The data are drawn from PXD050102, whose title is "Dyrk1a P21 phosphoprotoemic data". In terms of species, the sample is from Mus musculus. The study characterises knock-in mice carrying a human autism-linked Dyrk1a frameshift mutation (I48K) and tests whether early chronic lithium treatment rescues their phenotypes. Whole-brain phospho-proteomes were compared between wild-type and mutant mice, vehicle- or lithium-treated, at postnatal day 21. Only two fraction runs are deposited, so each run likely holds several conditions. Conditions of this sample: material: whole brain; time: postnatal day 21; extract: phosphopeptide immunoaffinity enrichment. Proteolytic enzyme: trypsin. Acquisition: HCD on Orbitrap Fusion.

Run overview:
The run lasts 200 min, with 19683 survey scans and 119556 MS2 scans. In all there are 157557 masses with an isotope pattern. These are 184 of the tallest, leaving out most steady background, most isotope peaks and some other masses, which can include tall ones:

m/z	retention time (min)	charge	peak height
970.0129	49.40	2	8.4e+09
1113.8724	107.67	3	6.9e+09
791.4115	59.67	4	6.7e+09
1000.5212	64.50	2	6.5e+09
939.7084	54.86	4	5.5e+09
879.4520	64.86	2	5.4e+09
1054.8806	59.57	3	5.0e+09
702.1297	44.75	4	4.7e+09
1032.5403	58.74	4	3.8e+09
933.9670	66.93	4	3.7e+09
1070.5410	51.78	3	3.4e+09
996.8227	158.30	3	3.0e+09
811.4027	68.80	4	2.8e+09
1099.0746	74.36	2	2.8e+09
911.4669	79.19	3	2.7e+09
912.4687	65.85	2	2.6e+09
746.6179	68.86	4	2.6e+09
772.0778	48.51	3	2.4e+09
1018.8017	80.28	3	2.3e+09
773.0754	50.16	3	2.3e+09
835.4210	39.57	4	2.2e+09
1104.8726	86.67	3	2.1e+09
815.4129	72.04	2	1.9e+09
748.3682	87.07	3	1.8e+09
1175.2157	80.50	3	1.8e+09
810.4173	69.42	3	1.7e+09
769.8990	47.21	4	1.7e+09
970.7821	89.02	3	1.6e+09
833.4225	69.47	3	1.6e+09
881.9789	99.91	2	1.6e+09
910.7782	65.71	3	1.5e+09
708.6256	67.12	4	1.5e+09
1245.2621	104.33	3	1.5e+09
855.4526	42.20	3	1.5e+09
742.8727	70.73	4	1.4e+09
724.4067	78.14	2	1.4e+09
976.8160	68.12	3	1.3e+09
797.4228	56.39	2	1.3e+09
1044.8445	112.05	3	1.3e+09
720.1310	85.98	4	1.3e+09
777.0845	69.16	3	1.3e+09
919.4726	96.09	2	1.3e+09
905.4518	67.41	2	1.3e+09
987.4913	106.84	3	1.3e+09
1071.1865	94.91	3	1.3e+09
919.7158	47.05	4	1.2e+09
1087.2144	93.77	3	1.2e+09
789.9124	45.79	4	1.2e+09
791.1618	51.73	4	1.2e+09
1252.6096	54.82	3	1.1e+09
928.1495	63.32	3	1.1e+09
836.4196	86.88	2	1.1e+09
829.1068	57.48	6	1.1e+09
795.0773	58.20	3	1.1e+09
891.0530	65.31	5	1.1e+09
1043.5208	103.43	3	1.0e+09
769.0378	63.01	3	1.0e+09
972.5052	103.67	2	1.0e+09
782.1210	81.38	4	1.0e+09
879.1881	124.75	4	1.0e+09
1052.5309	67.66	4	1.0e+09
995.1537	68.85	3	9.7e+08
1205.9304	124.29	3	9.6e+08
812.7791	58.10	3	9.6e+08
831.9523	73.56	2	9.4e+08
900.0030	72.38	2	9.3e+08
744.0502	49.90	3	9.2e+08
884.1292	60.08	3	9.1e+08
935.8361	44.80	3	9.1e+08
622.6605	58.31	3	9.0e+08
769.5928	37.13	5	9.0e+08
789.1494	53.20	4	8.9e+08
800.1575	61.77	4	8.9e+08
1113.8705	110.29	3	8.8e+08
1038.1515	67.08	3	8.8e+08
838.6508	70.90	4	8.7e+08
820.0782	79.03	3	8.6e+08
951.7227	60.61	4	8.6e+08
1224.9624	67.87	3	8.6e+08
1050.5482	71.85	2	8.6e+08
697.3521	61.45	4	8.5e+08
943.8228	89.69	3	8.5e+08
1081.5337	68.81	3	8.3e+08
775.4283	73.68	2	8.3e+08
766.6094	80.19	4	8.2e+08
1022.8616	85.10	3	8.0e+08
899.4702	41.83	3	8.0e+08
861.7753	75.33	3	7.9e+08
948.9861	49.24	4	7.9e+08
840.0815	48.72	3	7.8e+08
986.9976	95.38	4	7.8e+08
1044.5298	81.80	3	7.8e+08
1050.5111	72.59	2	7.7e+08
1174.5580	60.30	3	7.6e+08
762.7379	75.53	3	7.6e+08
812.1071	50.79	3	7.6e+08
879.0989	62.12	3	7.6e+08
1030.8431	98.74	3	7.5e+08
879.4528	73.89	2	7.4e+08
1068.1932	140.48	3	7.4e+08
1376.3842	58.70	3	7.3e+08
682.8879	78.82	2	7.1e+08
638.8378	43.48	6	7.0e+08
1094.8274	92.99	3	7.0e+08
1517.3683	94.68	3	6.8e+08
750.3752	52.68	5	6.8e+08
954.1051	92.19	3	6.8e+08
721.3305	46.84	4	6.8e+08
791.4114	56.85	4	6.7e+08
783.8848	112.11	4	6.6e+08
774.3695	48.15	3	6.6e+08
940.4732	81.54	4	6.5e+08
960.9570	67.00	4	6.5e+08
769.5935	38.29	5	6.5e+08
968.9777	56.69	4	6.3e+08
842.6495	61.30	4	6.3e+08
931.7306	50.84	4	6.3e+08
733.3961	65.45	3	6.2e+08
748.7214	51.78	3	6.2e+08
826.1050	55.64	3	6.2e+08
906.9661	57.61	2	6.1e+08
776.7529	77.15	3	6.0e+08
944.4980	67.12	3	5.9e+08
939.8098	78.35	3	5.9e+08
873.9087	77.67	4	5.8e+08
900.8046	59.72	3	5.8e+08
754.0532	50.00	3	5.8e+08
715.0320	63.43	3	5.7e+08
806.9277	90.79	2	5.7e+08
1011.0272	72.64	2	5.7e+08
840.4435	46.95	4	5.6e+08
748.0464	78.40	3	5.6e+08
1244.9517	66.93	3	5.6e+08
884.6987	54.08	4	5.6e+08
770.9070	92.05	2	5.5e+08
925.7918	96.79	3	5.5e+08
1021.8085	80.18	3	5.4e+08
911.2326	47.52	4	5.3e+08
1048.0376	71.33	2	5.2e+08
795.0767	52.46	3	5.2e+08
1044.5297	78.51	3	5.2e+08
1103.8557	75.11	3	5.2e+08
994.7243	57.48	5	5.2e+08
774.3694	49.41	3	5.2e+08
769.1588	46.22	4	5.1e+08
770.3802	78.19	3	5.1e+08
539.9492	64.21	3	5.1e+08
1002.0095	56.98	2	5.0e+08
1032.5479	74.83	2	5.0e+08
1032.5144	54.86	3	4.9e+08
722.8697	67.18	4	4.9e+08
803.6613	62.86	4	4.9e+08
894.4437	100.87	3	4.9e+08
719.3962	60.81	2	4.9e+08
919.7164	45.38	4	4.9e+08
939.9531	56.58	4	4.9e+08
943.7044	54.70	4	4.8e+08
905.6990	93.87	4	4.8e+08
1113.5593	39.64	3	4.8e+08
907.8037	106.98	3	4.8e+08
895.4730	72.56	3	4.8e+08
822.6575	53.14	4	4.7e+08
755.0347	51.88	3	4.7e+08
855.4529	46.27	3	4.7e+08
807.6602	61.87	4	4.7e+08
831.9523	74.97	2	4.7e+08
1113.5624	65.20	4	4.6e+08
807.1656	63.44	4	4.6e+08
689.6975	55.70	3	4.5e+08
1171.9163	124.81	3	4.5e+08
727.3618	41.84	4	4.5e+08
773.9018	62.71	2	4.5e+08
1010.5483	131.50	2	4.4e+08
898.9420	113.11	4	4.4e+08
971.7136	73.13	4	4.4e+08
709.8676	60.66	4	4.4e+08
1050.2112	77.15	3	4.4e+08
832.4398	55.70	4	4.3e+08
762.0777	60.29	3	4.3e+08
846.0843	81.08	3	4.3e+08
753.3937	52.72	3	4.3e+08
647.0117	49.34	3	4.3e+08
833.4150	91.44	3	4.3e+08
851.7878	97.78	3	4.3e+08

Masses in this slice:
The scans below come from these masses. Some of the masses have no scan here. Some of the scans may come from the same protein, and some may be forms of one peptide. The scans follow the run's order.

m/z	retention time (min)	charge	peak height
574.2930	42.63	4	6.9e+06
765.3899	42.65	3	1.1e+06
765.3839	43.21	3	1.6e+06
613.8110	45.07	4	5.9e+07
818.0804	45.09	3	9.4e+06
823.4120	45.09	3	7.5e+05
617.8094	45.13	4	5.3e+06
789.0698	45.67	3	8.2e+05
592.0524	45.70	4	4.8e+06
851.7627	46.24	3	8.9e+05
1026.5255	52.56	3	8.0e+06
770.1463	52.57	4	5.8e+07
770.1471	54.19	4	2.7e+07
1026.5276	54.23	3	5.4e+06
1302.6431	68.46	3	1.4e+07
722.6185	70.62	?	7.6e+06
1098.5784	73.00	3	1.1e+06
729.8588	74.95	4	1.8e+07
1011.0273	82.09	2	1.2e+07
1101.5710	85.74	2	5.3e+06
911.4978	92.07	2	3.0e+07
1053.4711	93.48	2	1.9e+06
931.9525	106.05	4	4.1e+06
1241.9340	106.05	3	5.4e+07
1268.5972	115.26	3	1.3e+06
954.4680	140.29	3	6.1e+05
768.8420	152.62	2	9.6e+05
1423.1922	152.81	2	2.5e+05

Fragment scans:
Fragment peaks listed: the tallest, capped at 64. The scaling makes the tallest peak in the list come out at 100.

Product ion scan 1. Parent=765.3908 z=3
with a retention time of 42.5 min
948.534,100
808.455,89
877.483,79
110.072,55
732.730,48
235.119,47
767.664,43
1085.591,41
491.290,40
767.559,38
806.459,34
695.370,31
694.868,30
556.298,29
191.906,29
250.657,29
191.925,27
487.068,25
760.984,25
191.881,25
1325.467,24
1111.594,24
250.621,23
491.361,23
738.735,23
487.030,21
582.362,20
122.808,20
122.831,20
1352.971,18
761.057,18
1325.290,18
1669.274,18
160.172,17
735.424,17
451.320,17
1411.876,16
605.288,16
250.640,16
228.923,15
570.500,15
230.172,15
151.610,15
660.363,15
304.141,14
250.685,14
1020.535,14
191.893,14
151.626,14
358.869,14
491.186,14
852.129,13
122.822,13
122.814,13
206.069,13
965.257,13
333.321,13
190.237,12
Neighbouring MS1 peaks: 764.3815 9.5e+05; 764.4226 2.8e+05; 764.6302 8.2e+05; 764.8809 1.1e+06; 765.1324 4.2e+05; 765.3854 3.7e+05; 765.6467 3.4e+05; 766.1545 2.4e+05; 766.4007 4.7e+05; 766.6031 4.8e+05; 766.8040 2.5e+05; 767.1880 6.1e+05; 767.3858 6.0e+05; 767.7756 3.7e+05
Suggested sequence: (tmtpro)-SLTEAAAHPHS(ph)PEMK(tmtpro) (0.99)
Annotation: 948.534 b7, 808.455 y4, 110.072 immonium H, 732.730 parent-H3PO4+++, 235.119 internal HP, 1085.591 b8, 806.459 b5, 695.370 b11-H3PO4++ isotope, 694.868 b11-H3PO4++, 556.298 y7-H3PO4++, 1111.594 y7-H3PO4, 582.362 y2, 735.424 b4, 451.320 y1, 605.288 y7++, 660.363 b10++

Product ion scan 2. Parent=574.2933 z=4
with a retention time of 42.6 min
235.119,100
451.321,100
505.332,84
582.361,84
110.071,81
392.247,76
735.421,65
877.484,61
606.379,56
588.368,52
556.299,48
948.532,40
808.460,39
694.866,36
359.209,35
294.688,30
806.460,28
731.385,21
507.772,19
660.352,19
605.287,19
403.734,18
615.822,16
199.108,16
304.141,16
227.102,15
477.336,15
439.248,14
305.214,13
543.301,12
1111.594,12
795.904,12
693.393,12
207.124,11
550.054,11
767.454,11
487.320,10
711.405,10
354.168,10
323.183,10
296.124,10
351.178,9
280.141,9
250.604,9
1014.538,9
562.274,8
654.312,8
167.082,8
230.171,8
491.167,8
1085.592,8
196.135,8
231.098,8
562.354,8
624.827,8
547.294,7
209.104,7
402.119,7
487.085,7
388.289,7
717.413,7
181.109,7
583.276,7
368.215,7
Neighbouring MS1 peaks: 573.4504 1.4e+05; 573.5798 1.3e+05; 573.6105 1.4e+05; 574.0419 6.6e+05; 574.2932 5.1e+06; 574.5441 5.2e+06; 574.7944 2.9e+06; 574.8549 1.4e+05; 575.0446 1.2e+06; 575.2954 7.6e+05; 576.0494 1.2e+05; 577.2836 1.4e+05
Same neutral mass as scan 1, in a different charge state and at about the same time. Recurring here: scan 1's b5, b7, b8, b10++, y1, y2, y4 and y7++.
Suggested sequence: (tmtpro)-SLTEAAAHPHS(ph)PEMK(tmtpro) (0.99)
Annotation: 235.119 internal HP, 451.321 y1, 505.332 b2, 582.361 y2, 110.071 immonium H, 392.247 b1, 735.421 b4, 606.379 b3, 588.368 b3-H2O, 556.299 y7-H3PO4++, 948.532 b7, 808.460 y4, 694.866 b11-H3PO4++, 806.460 b5, 731.385 y11-H3PO4++, 507.772 y6-H3PO4++, 660.352 b10++, 605.287 y7++, 199.108 internal PE-CO, 227.102 internal PE, 477.336 a2, 305.214 whole tag, 543.301 b8++, 1111.594 y7-H3PO4, 795.904 y12-H3PO4++, 693.393 y3-H2O, 207.124 internal HP-CO, 487.320 b2-H2O, 711.405 y3, 351.178 internal AAAH, 280.141 internal AAH, 1014.538 y6-H3PO4, 1085.592 b8, 231.098 internal TE, 624.827 y8-H3PO4++, 209.104 internal AH, 402.119 internal PHS(ph), 717.413 b4-H2O, 181.109 internal AH-CO

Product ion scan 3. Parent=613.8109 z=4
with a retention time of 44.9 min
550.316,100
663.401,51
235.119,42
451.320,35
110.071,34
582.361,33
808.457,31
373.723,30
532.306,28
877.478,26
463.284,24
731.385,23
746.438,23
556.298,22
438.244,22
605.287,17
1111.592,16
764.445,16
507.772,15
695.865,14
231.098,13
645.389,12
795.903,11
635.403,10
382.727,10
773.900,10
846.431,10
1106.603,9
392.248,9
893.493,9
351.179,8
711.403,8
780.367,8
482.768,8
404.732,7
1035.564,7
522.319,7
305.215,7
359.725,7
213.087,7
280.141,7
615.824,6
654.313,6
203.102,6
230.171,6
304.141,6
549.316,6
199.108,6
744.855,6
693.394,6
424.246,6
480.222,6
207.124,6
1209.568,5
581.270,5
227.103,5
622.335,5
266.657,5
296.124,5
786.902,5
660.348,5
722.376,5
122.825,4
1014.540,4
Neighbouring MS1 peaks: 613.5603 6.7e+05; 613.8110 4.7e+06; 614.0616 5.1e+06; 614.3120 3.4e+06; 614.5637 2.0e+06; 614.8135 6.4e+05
Relative to scan 1, the neutral mass is about 158.06 Da heavier. The peaks in common include scan 1's y1, y2, y4 and y7++. Moved by the same mass: scan 1's b4 to 893.493 (b6 here), b7 to 1106.603 (b9 here).
Suggested sequence: (tmtpro)-SASLTEAAAHPHS(ph)PEMK(tmtpro) (0.99)
Annotation: 550.316 b3, 663.401 b4, 235.119 internal HP, 451.320 y1, 110.071 immonium H, 582.361 y2, 808.457 y4, 532.306 b3-H2O, 877.478 y5-H3PO4, 463.284 b2, 731.385 y11-H3PO4++, 746.438 b5-H2O, 556.298 y7-H3PO4++, 605.287 y7++, 1111.592 y7-H3PO4, 764.445 b5, 507.772 y6-H3PO4++, 695.865 y10-H3PO4++, 231.098 internal TE, 645.389 b4-H2O, 795.903 y12-H3PO4++, 635.403 a4, 773.900 b13-H3PO4++, 846.431 y13-H3PO4++, 1106.603 b9, 392.248 b1, 893.493 b6, 351.179 internal AAAH, 711.403 y3, 780.367 y11++, 404.732 y4++, 1035.564 b8, 522.319 a3, 305.215 whole tag, 213.087 internal TE-H2O, 280.141 internal AAH, 203.102 internal TE-CO, 199.108 internal PE-CO, 744.855 y10++, 693.394 y3-H2O, 207.124 internal HP-CO, 1209.568 y7, 227.103 internal PE, 622.335 b10++, 660.348 y9-H3PO4++, 1014.540 y6-H3PO4

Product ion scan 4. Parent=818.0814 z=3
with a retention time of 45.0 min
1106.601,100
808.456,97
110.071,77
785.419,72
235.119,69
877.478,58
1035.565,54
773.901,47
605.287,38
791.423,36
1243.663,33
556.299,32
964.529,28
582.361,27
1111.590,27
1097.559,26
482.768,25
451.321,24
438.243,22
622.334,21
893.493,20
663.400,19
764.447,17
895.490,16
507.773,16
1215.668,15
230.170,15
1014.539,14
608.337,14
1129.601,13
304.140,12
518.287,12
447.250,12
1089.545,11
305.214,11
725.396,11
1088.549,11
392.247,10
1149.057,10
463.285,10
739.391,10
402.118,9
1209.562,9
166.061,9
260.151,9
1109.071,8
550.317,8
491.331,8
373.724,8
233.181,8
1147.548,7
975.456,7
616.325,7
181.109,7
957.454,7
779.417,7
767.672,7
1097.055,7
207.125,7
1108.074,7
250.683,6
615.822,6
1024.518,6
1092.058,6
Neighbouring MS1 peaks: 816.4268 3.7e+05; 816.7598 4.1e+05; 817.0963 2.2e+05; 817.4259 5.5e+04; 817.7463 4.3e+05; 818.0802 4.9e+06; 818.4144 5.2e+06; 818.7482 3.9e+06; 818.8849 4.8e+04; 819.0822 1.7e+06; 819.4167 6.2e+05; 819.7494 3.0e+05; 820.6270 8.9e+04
Same neutral mass as scan 3, in a different charge state and at about the same time. The peaks in common include that scan's b8, b9, b10++, y1, y2, y4, y7 and y7++.
Suggested sequence: (tmtpro)-SASLTEAAAHPHS(ph)PEMK(tmtpro) (0.99)
Annotation: 1106.601 b9, 808.456 y4, 110.071 immonium H, 785.419 parent-H3PO4+++, 235.119 internal HP, 877.478 y5-H3PO4, 1035.565 b8, 773.901 b13-H3PO4++, 605.287 y7++, 791.423 y4-NH3, 1243.663 b10, 556.299 y7-H3PO4++, 964.529 b7, 582.361 y2, 1111.590 y7-H3PO4, 451.321 y1, 622.334 b10++, 893.493 b6, 663.400 b4, 764.447 b5, 507.773 y6-H3PO4++, 1215.668 a10, 1014.539 y6-H3PO4, 305.214 whole tag, 392.247 b1, 463.285 b2, 739.391 b12++, 402.118 internal PHS(ph), 1209.562 y7, 550.317 b3, 975.456 y5, 207.125 internal HP-CO

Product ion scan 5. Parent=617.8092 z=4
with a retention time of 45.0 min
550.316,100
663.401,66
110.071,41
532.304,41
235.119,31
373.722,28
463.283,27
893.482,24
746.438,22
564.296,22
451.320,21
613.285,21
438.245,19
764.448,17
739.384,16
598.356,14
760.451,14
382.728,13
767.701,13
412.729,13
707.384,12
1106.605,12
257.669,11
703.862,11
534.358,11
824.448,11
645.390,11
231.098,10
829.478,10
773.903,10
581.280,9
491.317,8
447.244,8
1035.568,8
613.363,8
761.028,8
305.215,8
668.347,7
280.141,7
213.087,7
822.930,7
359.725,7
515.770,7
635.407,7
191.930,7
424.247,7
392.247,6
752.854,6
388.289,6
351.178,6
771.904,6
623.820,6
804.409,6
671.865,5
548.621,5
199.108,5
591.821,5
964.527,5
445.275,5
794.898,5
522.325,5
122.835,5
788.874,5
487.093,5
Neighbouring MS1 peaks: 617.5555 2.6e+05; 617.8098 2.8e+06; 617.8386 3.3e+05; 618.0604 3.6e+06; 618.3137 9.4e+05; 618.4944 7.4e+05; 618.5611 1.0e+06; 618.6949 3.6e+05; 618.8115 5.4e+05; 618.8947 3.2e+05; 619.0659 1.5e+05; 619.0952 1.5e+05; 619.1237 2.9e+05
Against scan 4, this peptide measures about 15.99 Da heavier. Recurring here: that scan's b3, b4, b5, b7, b8, b9, b12++ and y1. Shifted by that mass, divided by the ion's charge: scan 4's y2 to 598.356, y4 to 824.448, y7++ to 613.285.
Suggested sequence: (tmtpro)-SASLTEAAAHPHS(ph)PEM(ox)K(tmtpro) (0.99)
Annotation: 550.316 b3, 663.401 b4, 110.071 immonium H, 532.304 b3-H2O, 235.119 internal HP, 463.283 b2, 746.438 b5-H2O, 564.296 y7-H3PO4++, 451.320 y1, 613.285 y7++, 764.448 b5, 739.384 b12++, 598.356 y2, 760.451 y4-CH4SO, 412.729 y4++, 1106.605 b9, 703.862 y10-H3PO4++, 534.358 y2-CH4SO, 824.448 y4, 645.390 b4-H2O, 231.098 internal TE, 773.903 b13-H3PO4++, 581.280 b14+++, 447.244 y5-H3PO4++, 1035.568 b8, 305.215 whole tag, 668.347 y9-H3PO4++, 280.141 internal AAH, 213.087 internal TE-H2O, 515.770 y6-H3PO4++, 635.407 a4, 392.247 b1, 752.854 y10++, 351.178 internal AAAH, 964.527 b7, 445.275 b2-H2O, 522.325 a3

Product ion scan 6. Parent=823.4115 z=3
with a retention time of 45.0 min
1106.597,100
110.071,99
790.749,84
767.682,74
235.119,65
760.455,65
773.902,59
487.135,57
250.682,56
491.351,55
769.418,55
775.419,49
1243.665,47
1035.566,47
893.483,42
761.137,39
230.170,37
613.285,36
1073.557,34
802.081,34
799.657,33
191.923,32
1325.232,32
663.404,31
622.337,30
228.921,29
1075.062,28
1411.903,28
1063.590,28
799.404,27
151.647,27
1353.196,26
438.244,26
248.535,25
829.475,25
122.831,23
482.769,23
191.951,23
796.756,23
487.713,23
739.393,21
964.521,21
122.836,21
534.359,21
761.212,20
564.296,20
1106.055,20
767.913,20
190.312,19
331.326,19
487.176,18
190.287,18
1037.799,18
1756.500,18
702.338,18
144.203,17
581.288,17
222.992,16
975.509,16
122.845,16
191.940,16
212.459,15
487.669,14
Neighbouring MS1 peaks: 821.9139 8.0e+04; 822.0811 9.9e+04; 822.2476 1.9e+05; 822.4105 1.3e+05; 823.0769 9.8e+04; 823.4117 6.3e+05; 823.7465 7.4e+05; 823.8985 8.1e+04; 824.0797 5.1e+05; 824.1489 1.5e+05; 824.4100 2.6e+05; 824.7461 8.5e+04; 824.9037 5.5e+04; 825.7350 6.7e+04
The same neutral mass as scan 5, in a different charge state and at about the same time. The peaks in common include that scan's b4, b7, b8, b9, b12++ and y7++.
Suggested sequence: (tmtpro)-SASLTEAAAHPHS(ph)PEM(ox)K(tmtpro) (0.99)
Annotation: 1106.597 b9, 110.071 immonium H, 790.749 parent-H3PO4+++, 760.455 y4-CH4SO, 773.902 b13-H3PO4++, 1243.665 b10, 1035.566 b8, 893.483 b6, 613.285 y7++, 802.081 parent-CH4SO+++, 663.404 b4, 622.337 b10++, 487.713 y5-NH3++, 739.393 b12++, 964.521 b7, 534.359 y2-CH4SO, 564.296 y7-H3PO4++, 581.288 y7-CH4SO++

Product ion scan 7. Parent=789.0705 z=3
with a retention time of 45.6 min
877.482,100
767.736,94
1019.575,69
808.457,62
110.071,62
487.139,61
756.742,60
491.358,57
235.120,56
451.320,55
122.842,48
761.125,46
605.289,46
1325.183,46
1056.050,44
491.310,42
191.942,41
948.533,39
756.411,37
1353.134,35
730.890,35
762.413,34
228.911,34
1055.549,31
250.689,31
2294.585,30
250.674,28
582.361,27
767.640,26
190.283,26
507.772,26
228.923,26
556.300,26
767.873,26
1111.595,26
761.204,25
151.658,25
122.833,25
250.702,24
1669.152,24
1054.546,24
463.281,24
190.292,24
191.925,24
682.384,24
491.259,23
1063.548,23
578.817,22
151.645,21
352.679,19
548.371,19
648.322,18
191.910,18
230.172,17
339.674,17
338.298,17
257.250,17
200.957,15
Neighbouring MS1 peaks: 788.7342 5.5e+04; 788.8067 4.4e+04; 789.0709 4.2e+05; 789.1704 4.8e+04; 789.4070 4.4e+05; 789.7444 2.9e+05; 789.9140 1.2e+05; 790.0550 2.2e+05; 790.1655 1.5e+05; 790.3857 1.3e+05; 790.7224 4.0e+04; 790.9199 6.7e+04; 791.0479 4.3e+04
Relative to scan 1, the neutral mass is about 71.04 Da heavier. The peaks in common include scan 1's y1, y2, y4 and y7++. Shifted by that mass: that scan's b7 to 1019.575 (b8 here).
Suggested sequence: (tmtpro)-ASLTEAAAHPHS(ph)PEMK(tmtpro) (0.99)
Annotation: 1019.575 b8, 808.457 y4, 110.071 immonium H, 756.742 parent-H3PO4+++ isotope, 451.320 y1, 605.289 y7++, 948.533 b7, 756.411 parent-H3PO4+++, 582.361 y2, 507.772 y6-H3PO4++, 556.300 y7-H3PO4++, 1111.595 y7-H3PO4, 463.281 b2, 578.817 b9++, 548.371 a3

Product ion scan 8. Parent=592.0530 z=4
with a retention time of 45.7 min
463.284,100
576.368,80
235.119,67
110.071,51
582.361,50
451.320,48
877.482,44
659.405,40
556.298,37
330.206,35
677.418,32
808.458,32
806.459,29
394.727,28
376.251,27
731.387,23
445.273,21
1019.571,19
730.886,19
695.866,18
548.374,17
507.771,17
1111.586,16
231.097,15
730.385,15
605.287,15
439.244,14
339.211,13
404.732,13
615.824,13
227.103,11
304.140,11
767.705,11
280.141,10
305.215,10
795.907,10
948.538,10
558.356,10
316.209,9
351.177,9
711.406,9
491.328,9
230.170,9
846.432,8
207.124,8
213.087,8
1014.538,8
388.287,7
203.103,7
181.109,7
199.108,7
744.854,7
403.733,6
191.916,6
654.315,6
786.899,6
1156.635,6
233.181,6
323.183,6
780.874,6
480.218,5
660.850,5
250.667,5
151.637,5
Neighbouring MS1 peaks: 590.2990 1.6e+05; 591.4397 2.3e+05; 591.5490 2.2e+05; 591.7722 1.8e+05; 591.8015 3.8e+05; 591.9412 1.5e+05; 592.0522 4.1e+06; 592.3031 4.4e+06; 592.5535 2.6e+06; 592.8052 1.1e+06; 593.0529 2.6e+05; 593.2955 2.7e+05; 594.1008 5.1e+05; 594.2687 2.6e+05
Same neutral mass as scan 7, at another charge and at about the same time. Recurring here: scan 7's b2, b7, b8, y1, y2, y4 and y7++.
Suggested sequence: (tmtpro)-ASLTEAAAHPHS(ph)PEMK(tmtpro) (0.99)
Annotation: 463.284 b2, 576.368 b3, 235.119 internal HP, 110.071 immonium H, 582.361 y2, 451.320 y1, 659.405 b4-H2O, 556.298 y7-H3PO4++, 677.418 b4, 808.458 y4, 806.459 b5, 376.251 b1, 731.387 y11-H3PO4++, 445.273 b2-H2O, 1019.571 b8, 730.886 b12-H3PO4++ isotope, 548.374 a3, 507.771 y6-H3PO4++, 1111.586 y7-H3PO4, 231.097 internal TE, 730.385 b12-H3PO4++, 605.287 y7++, 439.244 y5-H3PO4++, 404.732 y4++, 227.103 internal PE, 280.141 internal AAH, 305.215 whole tag, 795.907 y12-H3PO4++, 948.538 b7, 558.356 b3-H2O, 351.177 internal AAAH, 711.406 y3, 846.432 y13-H3PO4++, 207.124 internal HP-CO, 213.087 internal TE-H2O, 1014.538 y6-H3PO4, 203.103 internal TE-CO, 199.108 internal PE-CO, 744.854 y10++, 1156.635 b9

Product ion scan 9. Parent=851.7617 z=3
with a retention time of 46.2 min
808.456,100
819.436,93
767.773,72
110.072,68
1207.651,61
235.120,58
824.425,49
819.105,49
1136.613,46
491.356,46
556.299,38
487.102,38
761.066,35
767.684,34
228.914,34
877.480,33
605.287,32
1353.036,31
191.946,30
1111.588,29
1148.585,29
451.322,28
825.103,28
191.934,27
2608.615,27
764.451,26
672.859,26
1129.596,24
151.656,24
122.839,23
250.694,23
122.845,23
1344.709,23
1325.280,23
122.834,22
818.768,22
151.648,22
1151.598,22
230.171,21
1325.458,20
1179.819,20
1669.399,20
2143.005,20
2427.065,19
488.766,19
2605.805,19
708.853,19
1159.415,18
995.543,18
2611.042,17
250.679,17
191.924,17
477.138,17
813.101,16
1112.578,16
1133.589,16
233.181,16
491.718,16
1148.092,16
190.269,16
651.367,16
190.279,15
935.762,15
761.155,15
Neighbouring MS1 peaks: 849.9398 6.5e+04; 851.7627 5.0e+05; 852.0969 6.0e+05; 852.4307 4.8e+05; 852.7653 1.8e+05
Compared with scan 4, this peptide measures about 101.04 Da heavier. Recurring here: scan 4's y1, y4 and y7++. Moved by the same mass: that scan's b3 to 651.367 (b4 here), b4 to 764.451 (b5 here), b8 to 1136.613 (b9 here), b9 to 1207.651 (b10 here), b10 to 1344.709 (b11 here).
Suggested sequence: (tmtpro)-TSASLTEAAAHPHS(ph)PEMK(tmtpro) (0.90)
Annotation: 808.456 y4, 819.436 parent-H3PO4+++ isotope, 110.072 immonium H, 1207.651 b10, 824.425 b14-H3PO4++, 819.105 parent-H3PO4+++, 1136.613 b9, 556.299 y7-H3PO4++, 877.480 y5-H3PO4, 605.287 y7++, 1111.588 y7-H3PO4, 451.322 y1, 764.451 b5, 672.859 b11++, 1344.709 b11, 651.367 b4

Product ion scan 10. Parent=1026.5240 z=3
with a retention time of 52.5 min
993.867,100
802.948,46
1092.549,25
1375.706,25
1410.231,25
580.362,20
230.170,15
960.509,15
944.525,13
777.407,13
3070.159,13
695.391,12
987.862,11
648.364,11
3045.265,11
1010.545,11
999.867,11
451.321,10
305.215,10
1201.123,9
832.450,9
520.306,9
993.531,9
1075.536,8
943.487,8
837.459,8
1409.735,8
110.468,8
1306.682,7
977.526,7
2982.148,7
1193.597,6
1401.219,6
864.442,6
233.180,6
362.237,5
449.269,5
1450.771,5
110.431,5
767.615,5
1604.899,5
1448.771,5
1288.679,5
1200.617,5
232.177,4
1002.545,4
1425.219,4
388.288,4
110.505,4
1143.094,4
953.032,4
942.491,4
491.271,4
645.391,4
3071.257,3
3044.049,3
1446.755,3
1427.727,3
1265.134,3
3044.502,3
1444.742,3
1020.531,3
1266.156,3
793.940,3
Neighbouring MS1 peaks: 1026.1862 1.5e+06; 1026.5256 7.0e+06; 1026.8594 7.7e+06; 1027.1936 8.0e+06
Suggested sequence: (tmtpro)-GSAQESLDTIS(ph)PK(tmtpro)N(deam)QHDEK(tmtpro) (0.90)
Annotation: 993.867 parent-H3PO4+++, 802.948 y8++, 1092.549 b8, 1375.706 b11-H3PO4, 580.362 y2, 960.509 y5, 944.525 y11-H3PO4++, 777.407 b5, 695.391 y3, 648.364 b4, 1010.545 b14-H3PO4++, 451.321 y1, 305.215 whole tag, 1201.123 b17-H3PO4++ isotope, 832.450 y4, 520.306 b3, 1075.536 y6, 943.487 y5-NH3, 837.459 y9-H3PO4++, 1306.682 b10, 977.526 b7, 1193.597 b9, 864.442 b6, 362.237 b1, 449.269 b2, 1604.899 y8, 1288.679 b10-H2O, 1200.617 b17-H3PO4++, 953.032 b13-H3PO4++, 942.491 y5-H2O, 645.391 internal PK(tmtpro)N(deam), 1265.134 b18-H3PO4++, 1020.531 parent-H2O+++, 1266.156 y17-H3PO4++, 793.940 y8-H2O++

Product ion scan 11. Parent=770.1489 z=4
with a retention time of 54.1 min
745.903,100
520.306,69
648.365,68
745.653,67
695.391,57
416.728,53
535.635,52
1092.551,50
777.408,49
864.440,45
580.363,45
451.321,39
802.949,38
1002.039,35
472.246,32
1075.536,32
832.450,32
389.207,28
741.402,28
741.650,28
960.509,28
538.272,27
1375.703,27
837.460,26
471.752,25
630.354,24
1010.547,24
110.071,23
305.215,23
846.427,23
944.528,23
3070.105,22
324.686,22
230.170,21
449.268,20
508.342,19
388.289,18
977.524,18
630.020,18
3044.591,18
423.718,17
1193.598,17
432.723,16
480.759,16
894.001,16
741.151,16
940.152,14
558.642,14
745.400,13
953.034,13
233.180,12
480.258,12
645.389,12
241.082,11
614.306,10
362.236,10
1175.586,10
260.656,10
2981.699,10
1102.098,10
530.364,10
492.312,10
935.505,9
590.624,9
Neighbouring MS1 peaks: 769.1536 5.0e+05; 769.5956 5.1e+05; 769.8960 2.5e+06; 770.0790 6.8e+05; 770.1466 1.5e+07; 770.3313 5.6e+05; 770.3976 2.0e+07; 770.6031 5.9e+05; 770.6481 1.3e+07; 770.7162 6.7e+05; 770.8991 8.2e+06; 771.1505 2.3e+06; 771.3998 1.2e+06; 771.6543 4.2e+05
Same neutral mass as scan 10, at another charge, but 2 min later. Recurring here: that scan's b9, y1, y2, y3, y4, y5, y6 and y8++.
Suggested sequence: (tmtpro)-GSAQESLDTIS(ph)PK(tmtpro)N(deam)QHDEK(tmtpro) (0.90)
Annotation: 745.903 y7-NH3++, 520.306 b3, 648.365 b4, 745.653 parent-H3PO4++++, 695.391 y3, 416.728 y4++, 535.635 y8+++, 1092.551 b8, 777.408 b5, 864.440 b6, 580.363 y2, 451.321 y1, 802.949 y8++, 472.246 y5-NH3++, 1075.536 y6, 832.450 y4, 960.509 y5, 538.272 y6++, 1375.703 b11-H3PO4, 837.460 y9-H3PO4++, 471.752 y5-H2O++, 630.354 b4-H2O, 1010.547 b14-H3PO4++, 110.071 immonium H, 305.215 whole tag, 846.427 b6-H2O, 944.528 y11-H3PO4++, 449.268 b2, 977.524 b7, 1193.598 b9, 480.759 y5++, 894.001 y10-H3PO4++, 953.034 b13-H3PO4++, 645.389 internal PK(tmtpro)N(deam), 362.236 b1, 1175.586 b9-H2O, 1102.098 y14-H3PO4++, 530.364 internal PK(tmtpro), 492.312 a3

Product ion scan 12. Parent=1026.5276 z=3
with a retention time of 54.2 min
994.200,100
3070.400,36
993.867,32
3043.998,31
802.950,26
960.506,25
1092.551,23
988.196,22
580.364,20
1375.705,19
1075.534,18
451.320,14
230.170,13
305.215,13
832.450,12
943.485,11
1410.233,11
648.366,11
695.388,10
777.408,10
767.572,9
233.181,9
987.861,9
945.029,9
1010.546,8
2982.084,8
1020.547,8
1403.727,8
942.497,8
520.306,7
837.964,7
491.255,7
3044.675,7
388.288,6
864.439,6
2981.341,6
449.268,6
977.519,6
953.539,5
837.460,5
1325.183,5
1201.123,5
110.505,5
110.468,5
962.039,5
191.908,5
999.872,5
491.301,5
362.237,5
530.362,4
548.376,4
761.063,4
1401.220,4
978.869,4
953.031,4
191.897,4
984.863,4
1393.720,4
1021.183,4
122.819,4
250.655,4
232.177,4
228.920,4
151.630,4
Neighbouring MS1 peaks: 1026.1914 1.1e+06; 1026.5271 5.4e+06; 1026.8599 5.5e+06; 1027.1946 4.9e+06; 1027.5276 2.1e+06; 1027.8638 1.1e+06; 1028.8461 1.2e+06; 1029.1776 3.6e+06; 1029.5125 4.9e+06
Same neutral mass as scan 11, in a different charge state and at about the same time. Recurring here: that scan's b8, y1, y2, y3, y4, y5, y6 and y8++.
Suggested sequence: (tmtpro)-GSAQESLDTIS(ph)PK(tmtpro)N(deam)QHDEK(tmtpro) (0.90)
Annotation: 994.200 parent-H3PO4+++ isotope, 993.867 parent-H3PO4+++, 802.950 y8++, 960.506 y5, 1092.551 b8, 580.364 y2, 1375.705 b11-H3PO4, 1075.534 y6, 451.320 y1, 305.215 whole tag, 832.450 y4, 943.485 y5-NH3, 648.366 b4, 695.388 y3, 777.408 b5, 1010.546 b14-H3PO4++, 942.497 y5-H2O, 520.306 b3, 837.964 y9-H3PO4++ isotope, 864.439 b6, 449.268 b2, 977.519 b7, 953.539 b13-H3PO4++ isotope, 837.460 y9-H3PO4++, 362.237 b1, 530.362 internal PK(tmtpro), 953.031 b13-H3PO4++

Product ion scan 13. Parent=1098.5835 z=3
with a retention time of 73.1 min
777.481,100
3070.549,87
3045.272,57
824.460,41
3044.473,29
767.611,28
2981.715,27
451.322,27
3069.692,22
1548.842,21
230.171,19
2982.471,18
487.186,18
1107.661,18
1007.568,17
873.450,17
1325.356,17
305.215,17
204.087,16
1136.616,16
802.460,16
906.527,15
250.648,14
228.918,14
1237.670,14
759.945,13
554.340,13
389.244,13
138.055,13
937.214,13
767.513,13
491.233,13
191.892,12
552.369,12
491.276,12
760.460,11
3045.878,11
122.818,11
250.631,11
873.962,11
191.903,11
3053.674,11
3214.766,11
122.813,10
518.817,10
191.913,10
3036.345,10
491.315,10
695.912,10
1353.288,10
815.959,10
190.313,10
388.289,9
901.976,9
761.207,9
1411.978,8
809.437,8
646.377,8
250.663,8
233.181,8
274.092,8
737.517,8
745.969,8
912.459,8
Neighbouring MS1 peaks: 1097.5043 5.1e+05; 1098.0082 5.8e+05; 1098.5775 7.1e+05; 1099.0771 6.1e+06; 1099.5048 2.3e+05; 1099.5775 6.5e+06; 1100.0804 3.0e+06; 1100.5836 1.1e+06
Suggested sequence: (tmtpro)-K(tmtpro)ETS(ph)APSVQEPTLTETEPQTK(tmtpro) (0.75); (tmtpro)-K(tmtpro)ET(ph)SAPSVQEPTLTETEPQTK(tmtpro) (0.25)
Annotation, taking the likeliest candidate: 777.481 y4, 824.460 b10-H3PO4++, 451.322 y1, 1548.842 y11, 1107.661 b5-H3PO4, 1007.568 y6, 873.450 b10++, 305.215 whole tag, 1136.616 y7, 906.527 y5, 1237.670 y8, 759.945 b9-H3PO4++, 554.340 b5-H3PO4++, 389.244 y4++, 552.369 y2, 760.460 y4-NH3, 518.817 b4-H3PO4++, 695.912 b8-H3PO4++, 646.377 b7-H3PO4++, 737.517 b1

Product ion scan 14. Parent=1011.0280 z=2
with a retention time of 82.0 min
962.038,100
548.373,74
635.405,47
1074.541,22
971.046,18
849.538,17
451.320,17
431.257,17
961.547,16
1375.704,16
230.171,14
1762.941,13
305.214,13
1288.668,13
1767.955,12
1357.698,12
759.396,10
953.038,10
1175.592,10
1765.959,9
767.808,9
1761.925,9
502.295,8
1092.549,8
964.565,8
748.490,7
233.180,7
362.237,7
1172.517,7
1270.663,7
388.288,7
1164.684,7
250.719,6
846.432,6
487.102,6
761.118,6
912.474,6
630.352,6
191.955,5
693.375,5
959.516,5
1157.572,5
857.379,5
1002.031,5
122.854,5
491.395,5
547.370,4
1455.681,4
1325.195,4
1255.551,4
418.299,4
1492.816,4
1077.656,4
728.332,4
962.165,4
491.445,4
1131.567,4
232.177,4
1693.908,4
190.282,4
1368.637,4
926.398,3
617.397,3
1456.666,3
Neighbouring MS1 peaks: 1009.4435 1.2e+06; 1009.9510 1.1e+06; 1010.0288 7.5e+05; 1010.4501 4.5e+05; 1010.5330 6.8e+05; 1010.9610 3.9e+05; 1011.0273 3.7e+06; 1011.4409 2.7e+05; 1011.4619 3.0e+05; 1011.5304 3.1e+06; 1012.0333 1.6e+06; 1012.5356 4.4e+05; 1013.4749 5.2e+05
Suggested sequence: (tmtpro)-GS(ph)AQESLDTISPK(tmtpro) (0.99)
Annotation: 962.038 parent-H3PO4++, 548.373 y2, 635.405 y3, 1074.541 b8-H3PO4, 849.538 y5, 451.320 y1, 431.257 b2-H3PO4, 1375.704 b11-H3PO4, 305.214 whole tag, 1288.668 b10-H3PO4, 759.396 b5-H3PO4, 1175.592 b9-H3PO4, 502.295 b3-H3PO4, 964.565 y6, 748.490 y4, 362.237 b1, 1172.517 b8, 1164.684 y8, 846.432 b6-H3PO4, 630.352 b4-H3PO4, 959.516 b7-H3PO4, 857.379 b5, 1002.031 parent-H2O++, 1455.681 b11-H2O, 1255.551 b9-H2O, 1492.816 y11, 1077.656 y7, 728.332 b4, 1368.637 b10-H2O, 926.398 b6-H2O, 617.397 y3-H2O, 1456.666 b11-NH3

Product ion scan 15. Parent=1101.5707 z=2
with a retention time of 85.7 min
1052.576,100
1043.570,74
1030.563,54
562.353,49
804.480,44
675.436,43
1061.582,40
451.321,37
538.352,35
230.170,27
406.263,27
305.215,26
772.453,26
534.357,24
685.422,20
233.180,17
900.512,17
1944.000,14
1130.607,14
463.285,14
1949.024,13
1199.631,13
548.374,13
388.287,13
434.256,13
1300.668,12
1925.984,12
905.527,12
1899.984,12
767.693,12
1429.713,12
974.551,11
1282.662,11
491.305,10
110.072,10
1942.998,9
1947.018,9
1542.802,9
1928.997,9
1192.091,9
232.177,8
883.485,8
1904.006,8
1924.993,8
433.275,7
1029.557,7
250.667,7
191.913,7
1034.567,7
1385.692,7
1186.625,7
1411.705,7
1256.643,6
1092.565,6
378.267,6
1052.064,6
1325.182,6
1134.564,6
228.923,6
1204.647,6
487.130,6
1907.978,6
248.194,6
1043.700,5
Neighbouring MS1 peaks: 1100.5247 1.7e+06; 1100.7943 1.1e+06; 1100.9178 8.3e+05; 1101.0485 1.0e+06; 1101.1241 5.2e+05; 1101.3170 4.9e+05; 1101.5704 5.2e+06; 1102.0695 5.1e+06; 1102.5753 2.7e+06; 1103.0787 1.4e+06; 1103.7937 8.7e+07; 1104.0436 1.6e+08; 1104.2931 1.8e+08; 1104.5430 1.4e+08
Suggested sequence: (tmtpro)-TGVIQ(deam)T(ph)STEQSFSK(tmtpro) (0.90)
Annotation: 1052.576 parent-H3PO4++, 562.353 b3, 804.480 b5, 675.436 b4, 451.321 y1, 538.352 y2, 406.263 b1, 305.215 whole tag, 772.453 y4, 534.357 a3, 685.422 y3, 900.512 y5, 1130.607 y7, 463.285 b2, 1199.631 y8-H2O, 1300.668 y9-H3PO4, 1429.713 y10-H3PO4, 974.551 b7-H3PO4, 1542.802 y11-H3PO4, 883.485 y5-NH3, 1029.557 y6, 1092.565 parent-H2O++, 378.267 a1, 1204.647 b9-H3PO4

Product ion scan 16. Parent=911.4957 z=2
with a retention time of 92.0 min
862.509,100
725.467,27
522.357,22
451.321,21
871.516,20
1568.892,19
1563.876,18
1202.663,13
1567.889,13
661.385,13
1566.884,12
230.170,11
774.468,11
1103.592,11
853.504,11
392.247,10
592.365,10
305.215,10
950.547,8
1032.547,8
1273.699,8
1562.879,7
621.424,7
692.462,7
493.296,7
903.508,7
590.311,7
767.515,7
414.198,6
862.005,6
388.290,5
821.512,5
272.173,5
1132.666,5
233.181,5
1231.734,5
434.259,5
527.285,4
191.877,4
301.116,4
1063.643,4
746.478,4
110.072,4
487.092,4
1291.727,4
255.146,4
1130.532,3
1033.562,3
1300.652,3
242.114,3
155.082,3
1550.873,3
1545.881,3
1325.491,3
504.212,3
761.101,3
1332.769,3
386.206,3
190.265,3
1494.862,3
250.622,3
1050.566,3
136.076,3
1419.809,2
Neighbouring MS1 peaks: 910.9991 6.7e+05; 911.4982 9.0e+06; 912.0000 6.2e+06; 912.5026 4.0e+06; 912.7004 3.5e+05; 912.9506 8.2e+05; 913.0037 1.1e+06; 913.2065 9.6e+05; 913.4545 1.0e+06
Suggested sequence: (tmtpro)-STVS(ph)IEEAVAK(tmtpro) (0.99)
Annotation: 862.509 parent-H3PO4++, 522.357 y2, 451.321 y1, 1202.663 b9-H3PO4, 661.385 b4-H3PO4, 774.468 b5-H3PO4, 1103.592 b8-H3PO4, 392.247 b1, 592.365 b3, 305.215 whole tag, 950.547 y6, 1032.547 b7-H3PO4, 1273.699 b10-H3PO4, 621.424 y3, 692.462 y4, 493.296 b2, 903.508 b6-H3PO4, 821.512 y5, 1132.666 y8-H3PO4, 1231.734 y9-H3PO4, 1063.643 y7, 1130.532 b7, 1300.652 b9, 1332.769 y10-H3PO4

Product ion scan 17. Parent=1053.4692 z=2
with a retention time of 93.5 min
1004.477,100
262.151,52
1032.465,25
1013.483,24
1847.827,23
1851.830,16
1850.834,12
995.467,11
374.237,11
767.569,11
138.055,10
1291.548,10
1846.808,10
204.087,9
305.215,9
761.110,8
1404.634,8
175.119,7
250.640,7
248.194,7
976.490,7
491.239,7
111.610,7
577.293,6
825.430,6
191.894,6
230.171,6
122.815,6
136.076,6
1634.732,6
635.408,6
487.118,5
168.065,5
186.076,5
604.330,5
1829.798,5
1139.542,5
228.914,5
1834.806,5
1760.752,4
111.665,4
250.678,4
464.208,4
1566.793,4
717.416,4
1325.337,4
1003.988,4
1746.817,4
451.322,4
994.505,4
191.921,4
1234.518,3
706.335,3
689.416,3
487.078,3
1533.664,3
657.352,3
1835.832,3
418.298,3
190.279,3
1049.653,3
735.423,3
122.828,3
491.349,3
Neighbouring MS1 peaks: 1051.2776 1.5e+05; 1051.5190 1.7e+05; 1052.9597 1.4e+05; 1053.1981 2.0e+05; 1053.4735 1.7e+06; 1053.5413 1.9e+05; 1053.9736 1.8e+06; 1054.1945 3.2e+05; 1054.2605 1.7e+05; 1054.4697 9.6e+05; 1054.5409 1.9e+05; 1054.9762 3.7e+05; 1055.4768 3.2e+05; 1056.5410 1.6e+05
Suggested sequence: (tmtpro)-S(ph)TELGSDYYELSDSR (0.98)
Annotation: 1004.477 parent-H3PO4++, 262.151 y2, 1032.465 y8, 1291.548 y11, 305.215 whole tag, 1404.634 y12, 175.119 y1, 976.490 b7-H3PO4, 577.293 y5, 136.076 immonium Y, 1634.732 y14, 604.330 b3-H3PO4, 1139.542 b8-H3PO4, 464.208 y4, 717.416 b4-H3PO4, 1746.817 b13-H3PO4, 1234.518 y10, 706.335 y6, 1533.664 y13

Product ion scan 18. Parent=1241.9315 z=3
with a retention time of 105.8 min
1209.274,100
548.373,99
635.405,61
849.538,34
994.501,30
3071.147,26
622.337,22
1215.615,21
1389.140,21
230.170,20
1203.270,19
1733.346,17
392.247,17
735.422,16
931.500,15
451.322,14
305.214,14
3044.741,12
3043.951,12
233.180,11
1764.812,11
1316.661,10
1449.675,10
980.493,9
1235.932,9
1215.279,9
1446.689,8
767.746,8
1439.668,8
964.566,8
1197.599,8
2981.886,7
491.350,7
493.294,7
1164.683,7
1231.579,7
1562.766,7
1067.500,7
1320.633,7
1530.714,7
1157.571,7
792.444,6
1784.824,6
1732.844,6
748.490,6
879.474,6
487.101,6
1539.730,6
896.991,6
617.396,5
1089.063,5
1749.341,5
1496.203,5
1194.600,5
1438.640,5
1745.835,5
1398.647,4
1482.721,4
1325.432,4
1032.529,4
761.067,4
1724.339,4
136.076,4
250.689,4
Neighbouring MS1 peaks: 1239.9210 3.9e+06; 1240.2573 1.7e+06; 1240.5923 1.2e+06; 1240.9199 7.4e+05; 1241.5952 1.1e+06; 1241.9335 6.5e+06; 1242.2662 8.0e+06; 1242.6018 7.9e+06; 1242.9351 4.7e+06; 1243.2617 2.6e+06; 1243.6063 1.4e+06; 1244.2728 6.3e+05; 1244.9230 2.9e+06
Compared with scan 14, this peptide measures about 1702.73 Da heavier. Shared peaks include scan 14's y1, y2, y3, y4, y5, y6 and y8.
Suggested sequence: (tmtpro)-STELGSDYYELSDS(ph)RGSAQESLDTISPK(tmtpro) (0.65); (tmtpro)-STELGSDYYELSDSRGS(ph)AQESLDTISPK(tmtpro) (0.35)
Annotation, taking the likeliest candidate: 1209.274 parent-H3PO4+++, 548.373 y2, 635.405 y3, 849.538 y5, 994.501 b7, 622.337 b3, 1389.140 b23-H3PO4++, 392.247 b1, 735.422 b4, 931.500 y15-H3PO4++, 451.322 y1, 305.214 whole tag, 1764.812 b13, 1316.661 y21-H3PO4++, 1449.675 b10, 980.493 y15++, 1235.932 parent-H2O+++, 1439.668 b24-H3PO4++, 964.566 y6, 493.294 b2, 1164.683 y8, 1231.579 b20-H3PO4++, 1562.766 b11, 1067.500 b17-H3PO4++, 1320.633 b9, 1157.571 b8, 792.444 b5, 748.490 y4, 879.474 b6, 1539.730 b26-H3PO4++, 896.991 y14++, 617.396 y3-H2O, 1496.203 b25-H3PO4++, 1032.529 y17-H3PO4++, 136.076 immonium Y

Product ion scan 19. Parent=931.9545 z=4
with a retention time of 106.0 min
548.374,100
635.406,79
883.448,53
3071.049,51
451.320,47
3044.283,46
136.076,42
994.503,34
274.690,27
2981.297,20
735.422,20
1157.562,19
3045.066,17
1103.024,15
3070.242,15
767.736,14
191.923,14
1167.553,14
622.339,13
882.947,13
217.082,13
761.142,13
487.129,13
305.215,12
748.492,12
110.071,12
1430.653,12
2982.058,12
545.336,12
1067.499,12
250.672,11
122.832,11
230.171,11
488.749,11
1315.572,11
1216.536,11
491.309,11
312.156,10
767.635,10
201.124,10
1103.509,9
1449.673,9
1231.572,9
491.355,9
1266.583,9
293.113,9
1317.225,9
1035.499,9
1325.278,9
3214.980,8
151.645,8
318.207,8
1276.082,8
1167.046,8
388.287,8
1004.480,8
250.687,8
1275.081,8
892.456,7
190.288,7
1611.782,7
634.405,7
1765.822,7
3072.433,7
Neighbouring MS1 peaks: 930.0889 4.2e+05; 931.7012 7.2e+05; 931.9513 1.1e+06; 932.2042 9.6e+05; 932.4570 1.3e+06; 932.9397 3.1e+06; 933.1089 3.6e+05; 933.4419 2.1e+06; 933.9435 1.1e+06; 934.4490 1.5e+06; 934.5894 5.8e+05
Suggested sequence: (tmtpro)-STELGSDYYELSDSRGS(ph)AQESLDTISPK(tmtpro) selected as M+1 (0.65); (tmtpro)-STELGSDYYELS(ph)DSRGSAQESLDTISPK(tmtpro) selected as M+1 (0.15); (tmtpro)-STELGSDYYELSDS(ph)RGSAQESLDTISPK(tmtpro) selected as M+1 (0.15)
Annotation, taking the likeliest candidate: 548.374 y2, 635.406 y3, 451.320 y1, 136.076 immonium Y, 994.503 b7, 274.690 y2++, 735.422 b4, 1157.562 b8, 1103.024 b18-H3PO4++, 1167.553 b19-H3PO4++ isotope, 622.339 b3, 217.082 internal ES, 305.215 whole tag, 748.492 y4, 1067.499 b17-H3PO4++, 1315.572 b21-NH3++, 201.124 internal LS, 1449.673 b10, 1231.572 b20-H3PO4++, 293.113 internal YE, 318.207 y3++, 1167.046 b19-H3PO4++, 1004.480 b15++, 1275.081 b21-H3PO4++

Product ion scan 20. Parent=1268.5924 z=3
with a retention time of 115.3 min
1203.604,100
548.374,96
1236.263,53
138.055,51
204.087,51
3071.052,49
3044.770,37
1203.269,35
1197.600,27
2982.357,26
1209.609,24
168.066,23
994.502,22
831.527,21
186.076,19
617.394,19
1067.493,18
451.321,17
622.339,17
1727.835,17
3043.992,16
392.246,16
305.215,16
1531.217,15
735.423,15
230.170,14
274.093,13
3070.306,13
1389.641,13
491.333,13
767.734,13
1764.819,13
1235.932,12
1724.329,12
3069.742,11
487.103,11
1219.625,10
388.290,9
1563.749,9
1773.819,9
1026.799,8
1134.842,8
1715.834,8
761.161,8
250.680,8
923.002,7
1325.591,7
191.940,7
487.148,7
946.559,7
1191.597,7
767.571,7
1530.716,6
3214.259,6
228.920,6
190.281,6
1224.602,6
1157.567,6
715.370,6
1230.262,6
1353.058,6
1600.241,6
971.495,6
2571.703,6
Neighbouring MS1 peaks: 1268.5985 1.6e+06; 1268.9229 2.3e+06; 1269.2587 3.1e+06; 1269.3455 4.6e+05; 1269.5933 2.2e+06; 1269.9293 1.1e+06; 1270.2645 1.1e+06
Suggested sequence: (tmtpro)-STELGSDYYELSDSRGS(ph)AQESLDTIS(ph)PK(tmtpro) (0.60); (tmtpro)-STELGSDYYELSDS(ph)RGSAQESLDTIS(ph)PK(tmtpro) (0.20); (tmtpro)-STELGSDYYELSDSRGSAQES(ph)LDTIS(ph)PK(tmtpro) (0.10)
Annotation, taking the likeliest candidate: 548.374 y2, 994.502 b7, 831.527 y5-H3PO4, 617.394 y3-H3PO4, 1067.493 b17-H3PO4++, 451.321 y1, 622.339 b3, 392.246 b1, 305.215 whole tag, 735.423 b4, 1764.819 b13, 1235.932 parent-H3PO4+++, 946.559 y6-H3PO4, 1157.567 b8, 715.370 y3

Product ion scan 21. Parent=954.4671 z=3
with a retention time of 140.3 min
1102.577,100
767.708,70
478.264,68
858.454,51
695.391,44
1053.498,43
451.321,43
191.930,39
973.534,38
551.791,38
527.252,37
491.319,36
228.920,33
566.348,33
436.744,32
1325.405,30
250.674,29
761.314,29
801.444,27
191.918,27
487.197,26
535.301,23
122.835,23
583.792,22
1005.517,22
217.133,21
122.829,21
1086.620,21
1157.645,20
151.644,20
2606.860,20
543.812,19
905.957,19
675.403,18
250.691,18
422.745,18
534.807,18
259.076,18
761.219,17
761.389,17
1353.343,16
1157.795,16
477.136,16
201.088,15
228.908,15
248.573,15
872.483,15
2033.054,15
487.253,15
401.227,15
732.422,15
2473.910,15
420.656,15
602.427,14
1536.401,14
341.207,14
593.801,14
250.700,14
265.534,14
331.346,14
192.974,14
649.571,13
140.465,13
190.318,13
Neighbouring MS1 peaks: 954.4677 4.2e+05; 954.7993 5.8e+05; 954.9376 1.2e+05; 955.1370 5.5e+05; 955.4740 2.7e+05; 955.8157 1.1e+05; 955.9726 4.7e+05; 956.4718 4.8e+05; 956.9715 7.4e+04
Suggested sequence: (tmtpro)-LEGAGS(ph)ATIAEVEM(ox)PFYEDK(tmtpro) (0.99)
Annotation: 1102.577 y6, 858.454 y4, 695.391 y3, 1053.498 b8-H2O, 451.321 y1, 973.534 b8-H3PO4, 551.791 y6++, 566.348 y2, 801.444 b6-H3PO4, 1005.517 y5, 1086.620 b9-H3PO4, 1157.645 b10-H3PO4, 675.403 b4, 872.483 b7-H3PO4, 732.422 b5

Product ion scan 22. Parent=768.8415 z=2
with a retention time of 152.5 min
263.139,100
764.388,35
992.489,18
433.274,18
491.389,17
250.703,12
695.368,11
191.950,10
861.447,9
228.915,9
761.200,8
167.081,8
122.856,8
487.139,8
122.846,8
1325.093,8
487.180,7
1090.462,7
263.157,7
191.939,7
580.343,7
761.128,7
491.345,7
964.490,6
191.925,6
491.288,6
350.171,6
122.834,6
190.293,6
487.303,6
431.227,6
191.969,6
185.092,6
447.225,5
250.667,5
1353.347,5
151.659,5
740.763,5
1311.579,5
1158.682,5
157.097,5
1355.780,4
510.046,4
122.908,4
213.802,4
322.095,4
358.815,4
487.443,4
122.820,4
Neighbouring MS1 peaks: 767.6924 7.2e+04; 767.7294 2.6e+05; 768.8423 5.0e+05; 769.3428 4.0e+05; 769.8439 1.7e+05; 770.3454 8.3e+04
Suggested sequence: (tmtpro)-QFDS(ph)PMPSPF (0.99)
Annotation: 263.139 y2, 764.388 b4-H3PO4, 992.489 b6-H3PO4, 433.274 b1, 695.368 b3, 861.447 b5-H3PO4, 167.081 internal PS-H2O, 1090.462 b6, 580.343 b2, 350.171 y3, 185.092 internal PS, 447.225 y4, 157.097 internal PS-CO

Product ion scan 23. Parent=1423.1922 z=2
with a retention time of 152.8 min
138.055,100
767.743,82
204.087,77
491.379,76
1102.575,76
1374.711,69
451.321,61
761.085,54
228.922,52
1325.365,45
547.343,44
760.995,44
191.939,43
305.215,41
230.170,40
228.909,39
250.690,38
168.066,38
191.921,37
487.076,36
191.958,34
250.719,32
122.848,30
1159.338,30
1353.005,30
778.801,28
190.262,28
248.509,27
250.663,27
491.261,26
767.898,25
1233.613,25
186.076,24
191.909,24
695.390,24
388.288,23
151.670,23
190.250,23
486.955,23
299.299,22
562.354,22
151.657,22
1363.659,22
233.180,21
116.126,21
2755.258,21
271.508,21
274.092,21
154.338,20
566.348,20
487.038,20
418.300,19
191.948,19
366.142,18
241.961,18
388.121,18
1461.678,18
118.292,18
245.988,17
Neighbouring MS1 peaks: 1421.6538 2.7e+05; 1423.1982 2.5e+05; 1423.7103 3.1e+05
Relative to scan 21, this peptide measures about 16.01 Da lighter. Shared peaks include that scan's y1, y2, y3 and y6.
Suggested sequence: (tmtpro)-LEGAGS(ph)ATIAEVEMPFYEDK(tmtpro) (0.75); (tmtpro)-LEGAGSAT(ph)IAEVEMPFYEDK(tmtpro) (0.10)
Annotation, taking the likeliest candidate: 1102.575 y6, 451.321 y1, 547.343 b2, 305.215 whole tag, 1233.613 y7, 695.390 y3, 566.348 y2, 418.300 b1

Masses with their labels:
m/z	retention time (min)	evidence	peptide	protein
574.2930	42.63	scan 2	(tmtpro)-SLTEAAAHPHS(ph)PEMK(tmtpro)	Map2
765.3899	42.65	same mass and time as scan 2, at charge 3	(tmtpro)-SLTEAAAHPHS(ph)PEMK(tmtpro)	Map2
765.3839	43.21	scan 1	(tmtpro)-SLTEAAAHPHS(ph)PEMK(tmtpro)	Map2
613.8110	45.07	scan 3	(tmtpro)-SASLTEAAAHPHS(ph)PEMK(tmtpro)	Map2
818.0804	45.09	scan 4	(tmtpro)-SASLTEAAAHPHS(ph)PEMK(tmtpro)	Map2
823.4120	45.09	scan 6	(tmtpro)-SASLTEAAAHPHS(ph)PEM(ox)K(tmtpro)	Map2
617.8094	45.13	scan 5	(tmtpro)-SASLTEAAAHPHS(ph)PEM(ox)K(tmtpro)	Map2
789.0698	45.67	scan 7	(tmtpro)-ASLTEAAAHPHS(ph)PEMK(tmtpro)	Map2
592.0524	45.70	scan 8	(tmtpro)-ASLTEAAAHPHS(ph)PEMK(tmtpro)	Map2
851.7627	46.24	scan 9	(tmtpro)-TSASLTEAAAHPHS(ph)PEMK(tmtpro)	Map2
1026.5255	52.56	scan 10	(tmtpro)-GSAQESLDTIS(ph)PK(tmtpro)N(deam)QHDEK(tmtpro)	Map2
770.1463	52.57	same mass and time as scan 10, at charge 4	(tmtpro)-GSAQESLDTIS(ph)PK(tmtpro)N(deam)QHDEK(tmtpro)	Map2
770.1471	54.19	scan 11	(tmtpro)-GSAQESLDTIS(ph)PK(tmtpro)N(deam)QHDEK(tmtpro)	Map2
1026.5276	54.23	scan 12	(tmtpro)-GSAQESLDTIS(ph)PK(tmtpro)N(deam)QHDEK(tmtpro)	Map2
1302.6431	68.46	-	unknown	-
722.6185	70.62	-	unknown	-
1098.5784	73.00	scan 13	(tmtpro)-K(tmtpro)ETS(ph)APSVQEPTLTETEPQTK(tmtpro) (site uncertain)	Map2
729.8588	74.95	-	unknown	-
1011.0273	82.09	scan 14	(tmtpro)-GS(ph)AQESLDTISPK(tmtpro)	Map2
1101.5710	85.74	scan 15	(tmtpro)-TGVIQ(deam)T(ph)STEQSFSK(tmtpro)	Map2
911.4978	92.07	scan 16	(tmtpro)-STVS(ph)IEEAVAK(tmtpro)	Map2
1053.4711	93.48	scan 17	(tmtpro)-S(ph)TELGSDYYELSDSR	Map2
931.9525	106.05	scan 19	(tmtpro)-STELGSDYYELSDSRGS(ph)AQESLDTISPK(tmtpro) selected as M+1 (site uncertain)	Map2
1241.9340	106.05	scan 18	(tmtpro)-STELGSDYYELSDS(ph)RGSAQESLDTISPK(tmtpro) (site uncertain)	Map2
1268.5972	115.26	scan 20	(tmtpro)-STELGSDYYELSDSRGS(ph)AQESLDTIS(ph)PK(tmtpro) (site uncertain)	Map2
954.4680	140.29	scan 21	(tmtpro)-LEGAGS(ph)ATIAEVEM(ox)PFYEDK(tmtpro)	Map2
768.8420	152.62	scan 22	(tmtpro)-QFDS(ph)PMPSPF	Map2
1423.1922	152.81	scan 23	(tmtpro)-LEGAGS(ph)ATIAEVEMPFYEDK(tmtpro) (site uncertain)	Map2

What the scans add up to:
- Scans 1, 2, 3, 4, 5, 6, 7, 8, 9, 10, 11, 12, 13, 14, 15, 16, 17, 18, 19, 20, 21, 22 and 23: 13 peptides of Microtubule-associated protein 2 (Map2, P20357). These scans cover residues 15-32, 306-315, 419-439, 444-454, 466-479, 545-564 and 583-616 of its 1828 residues.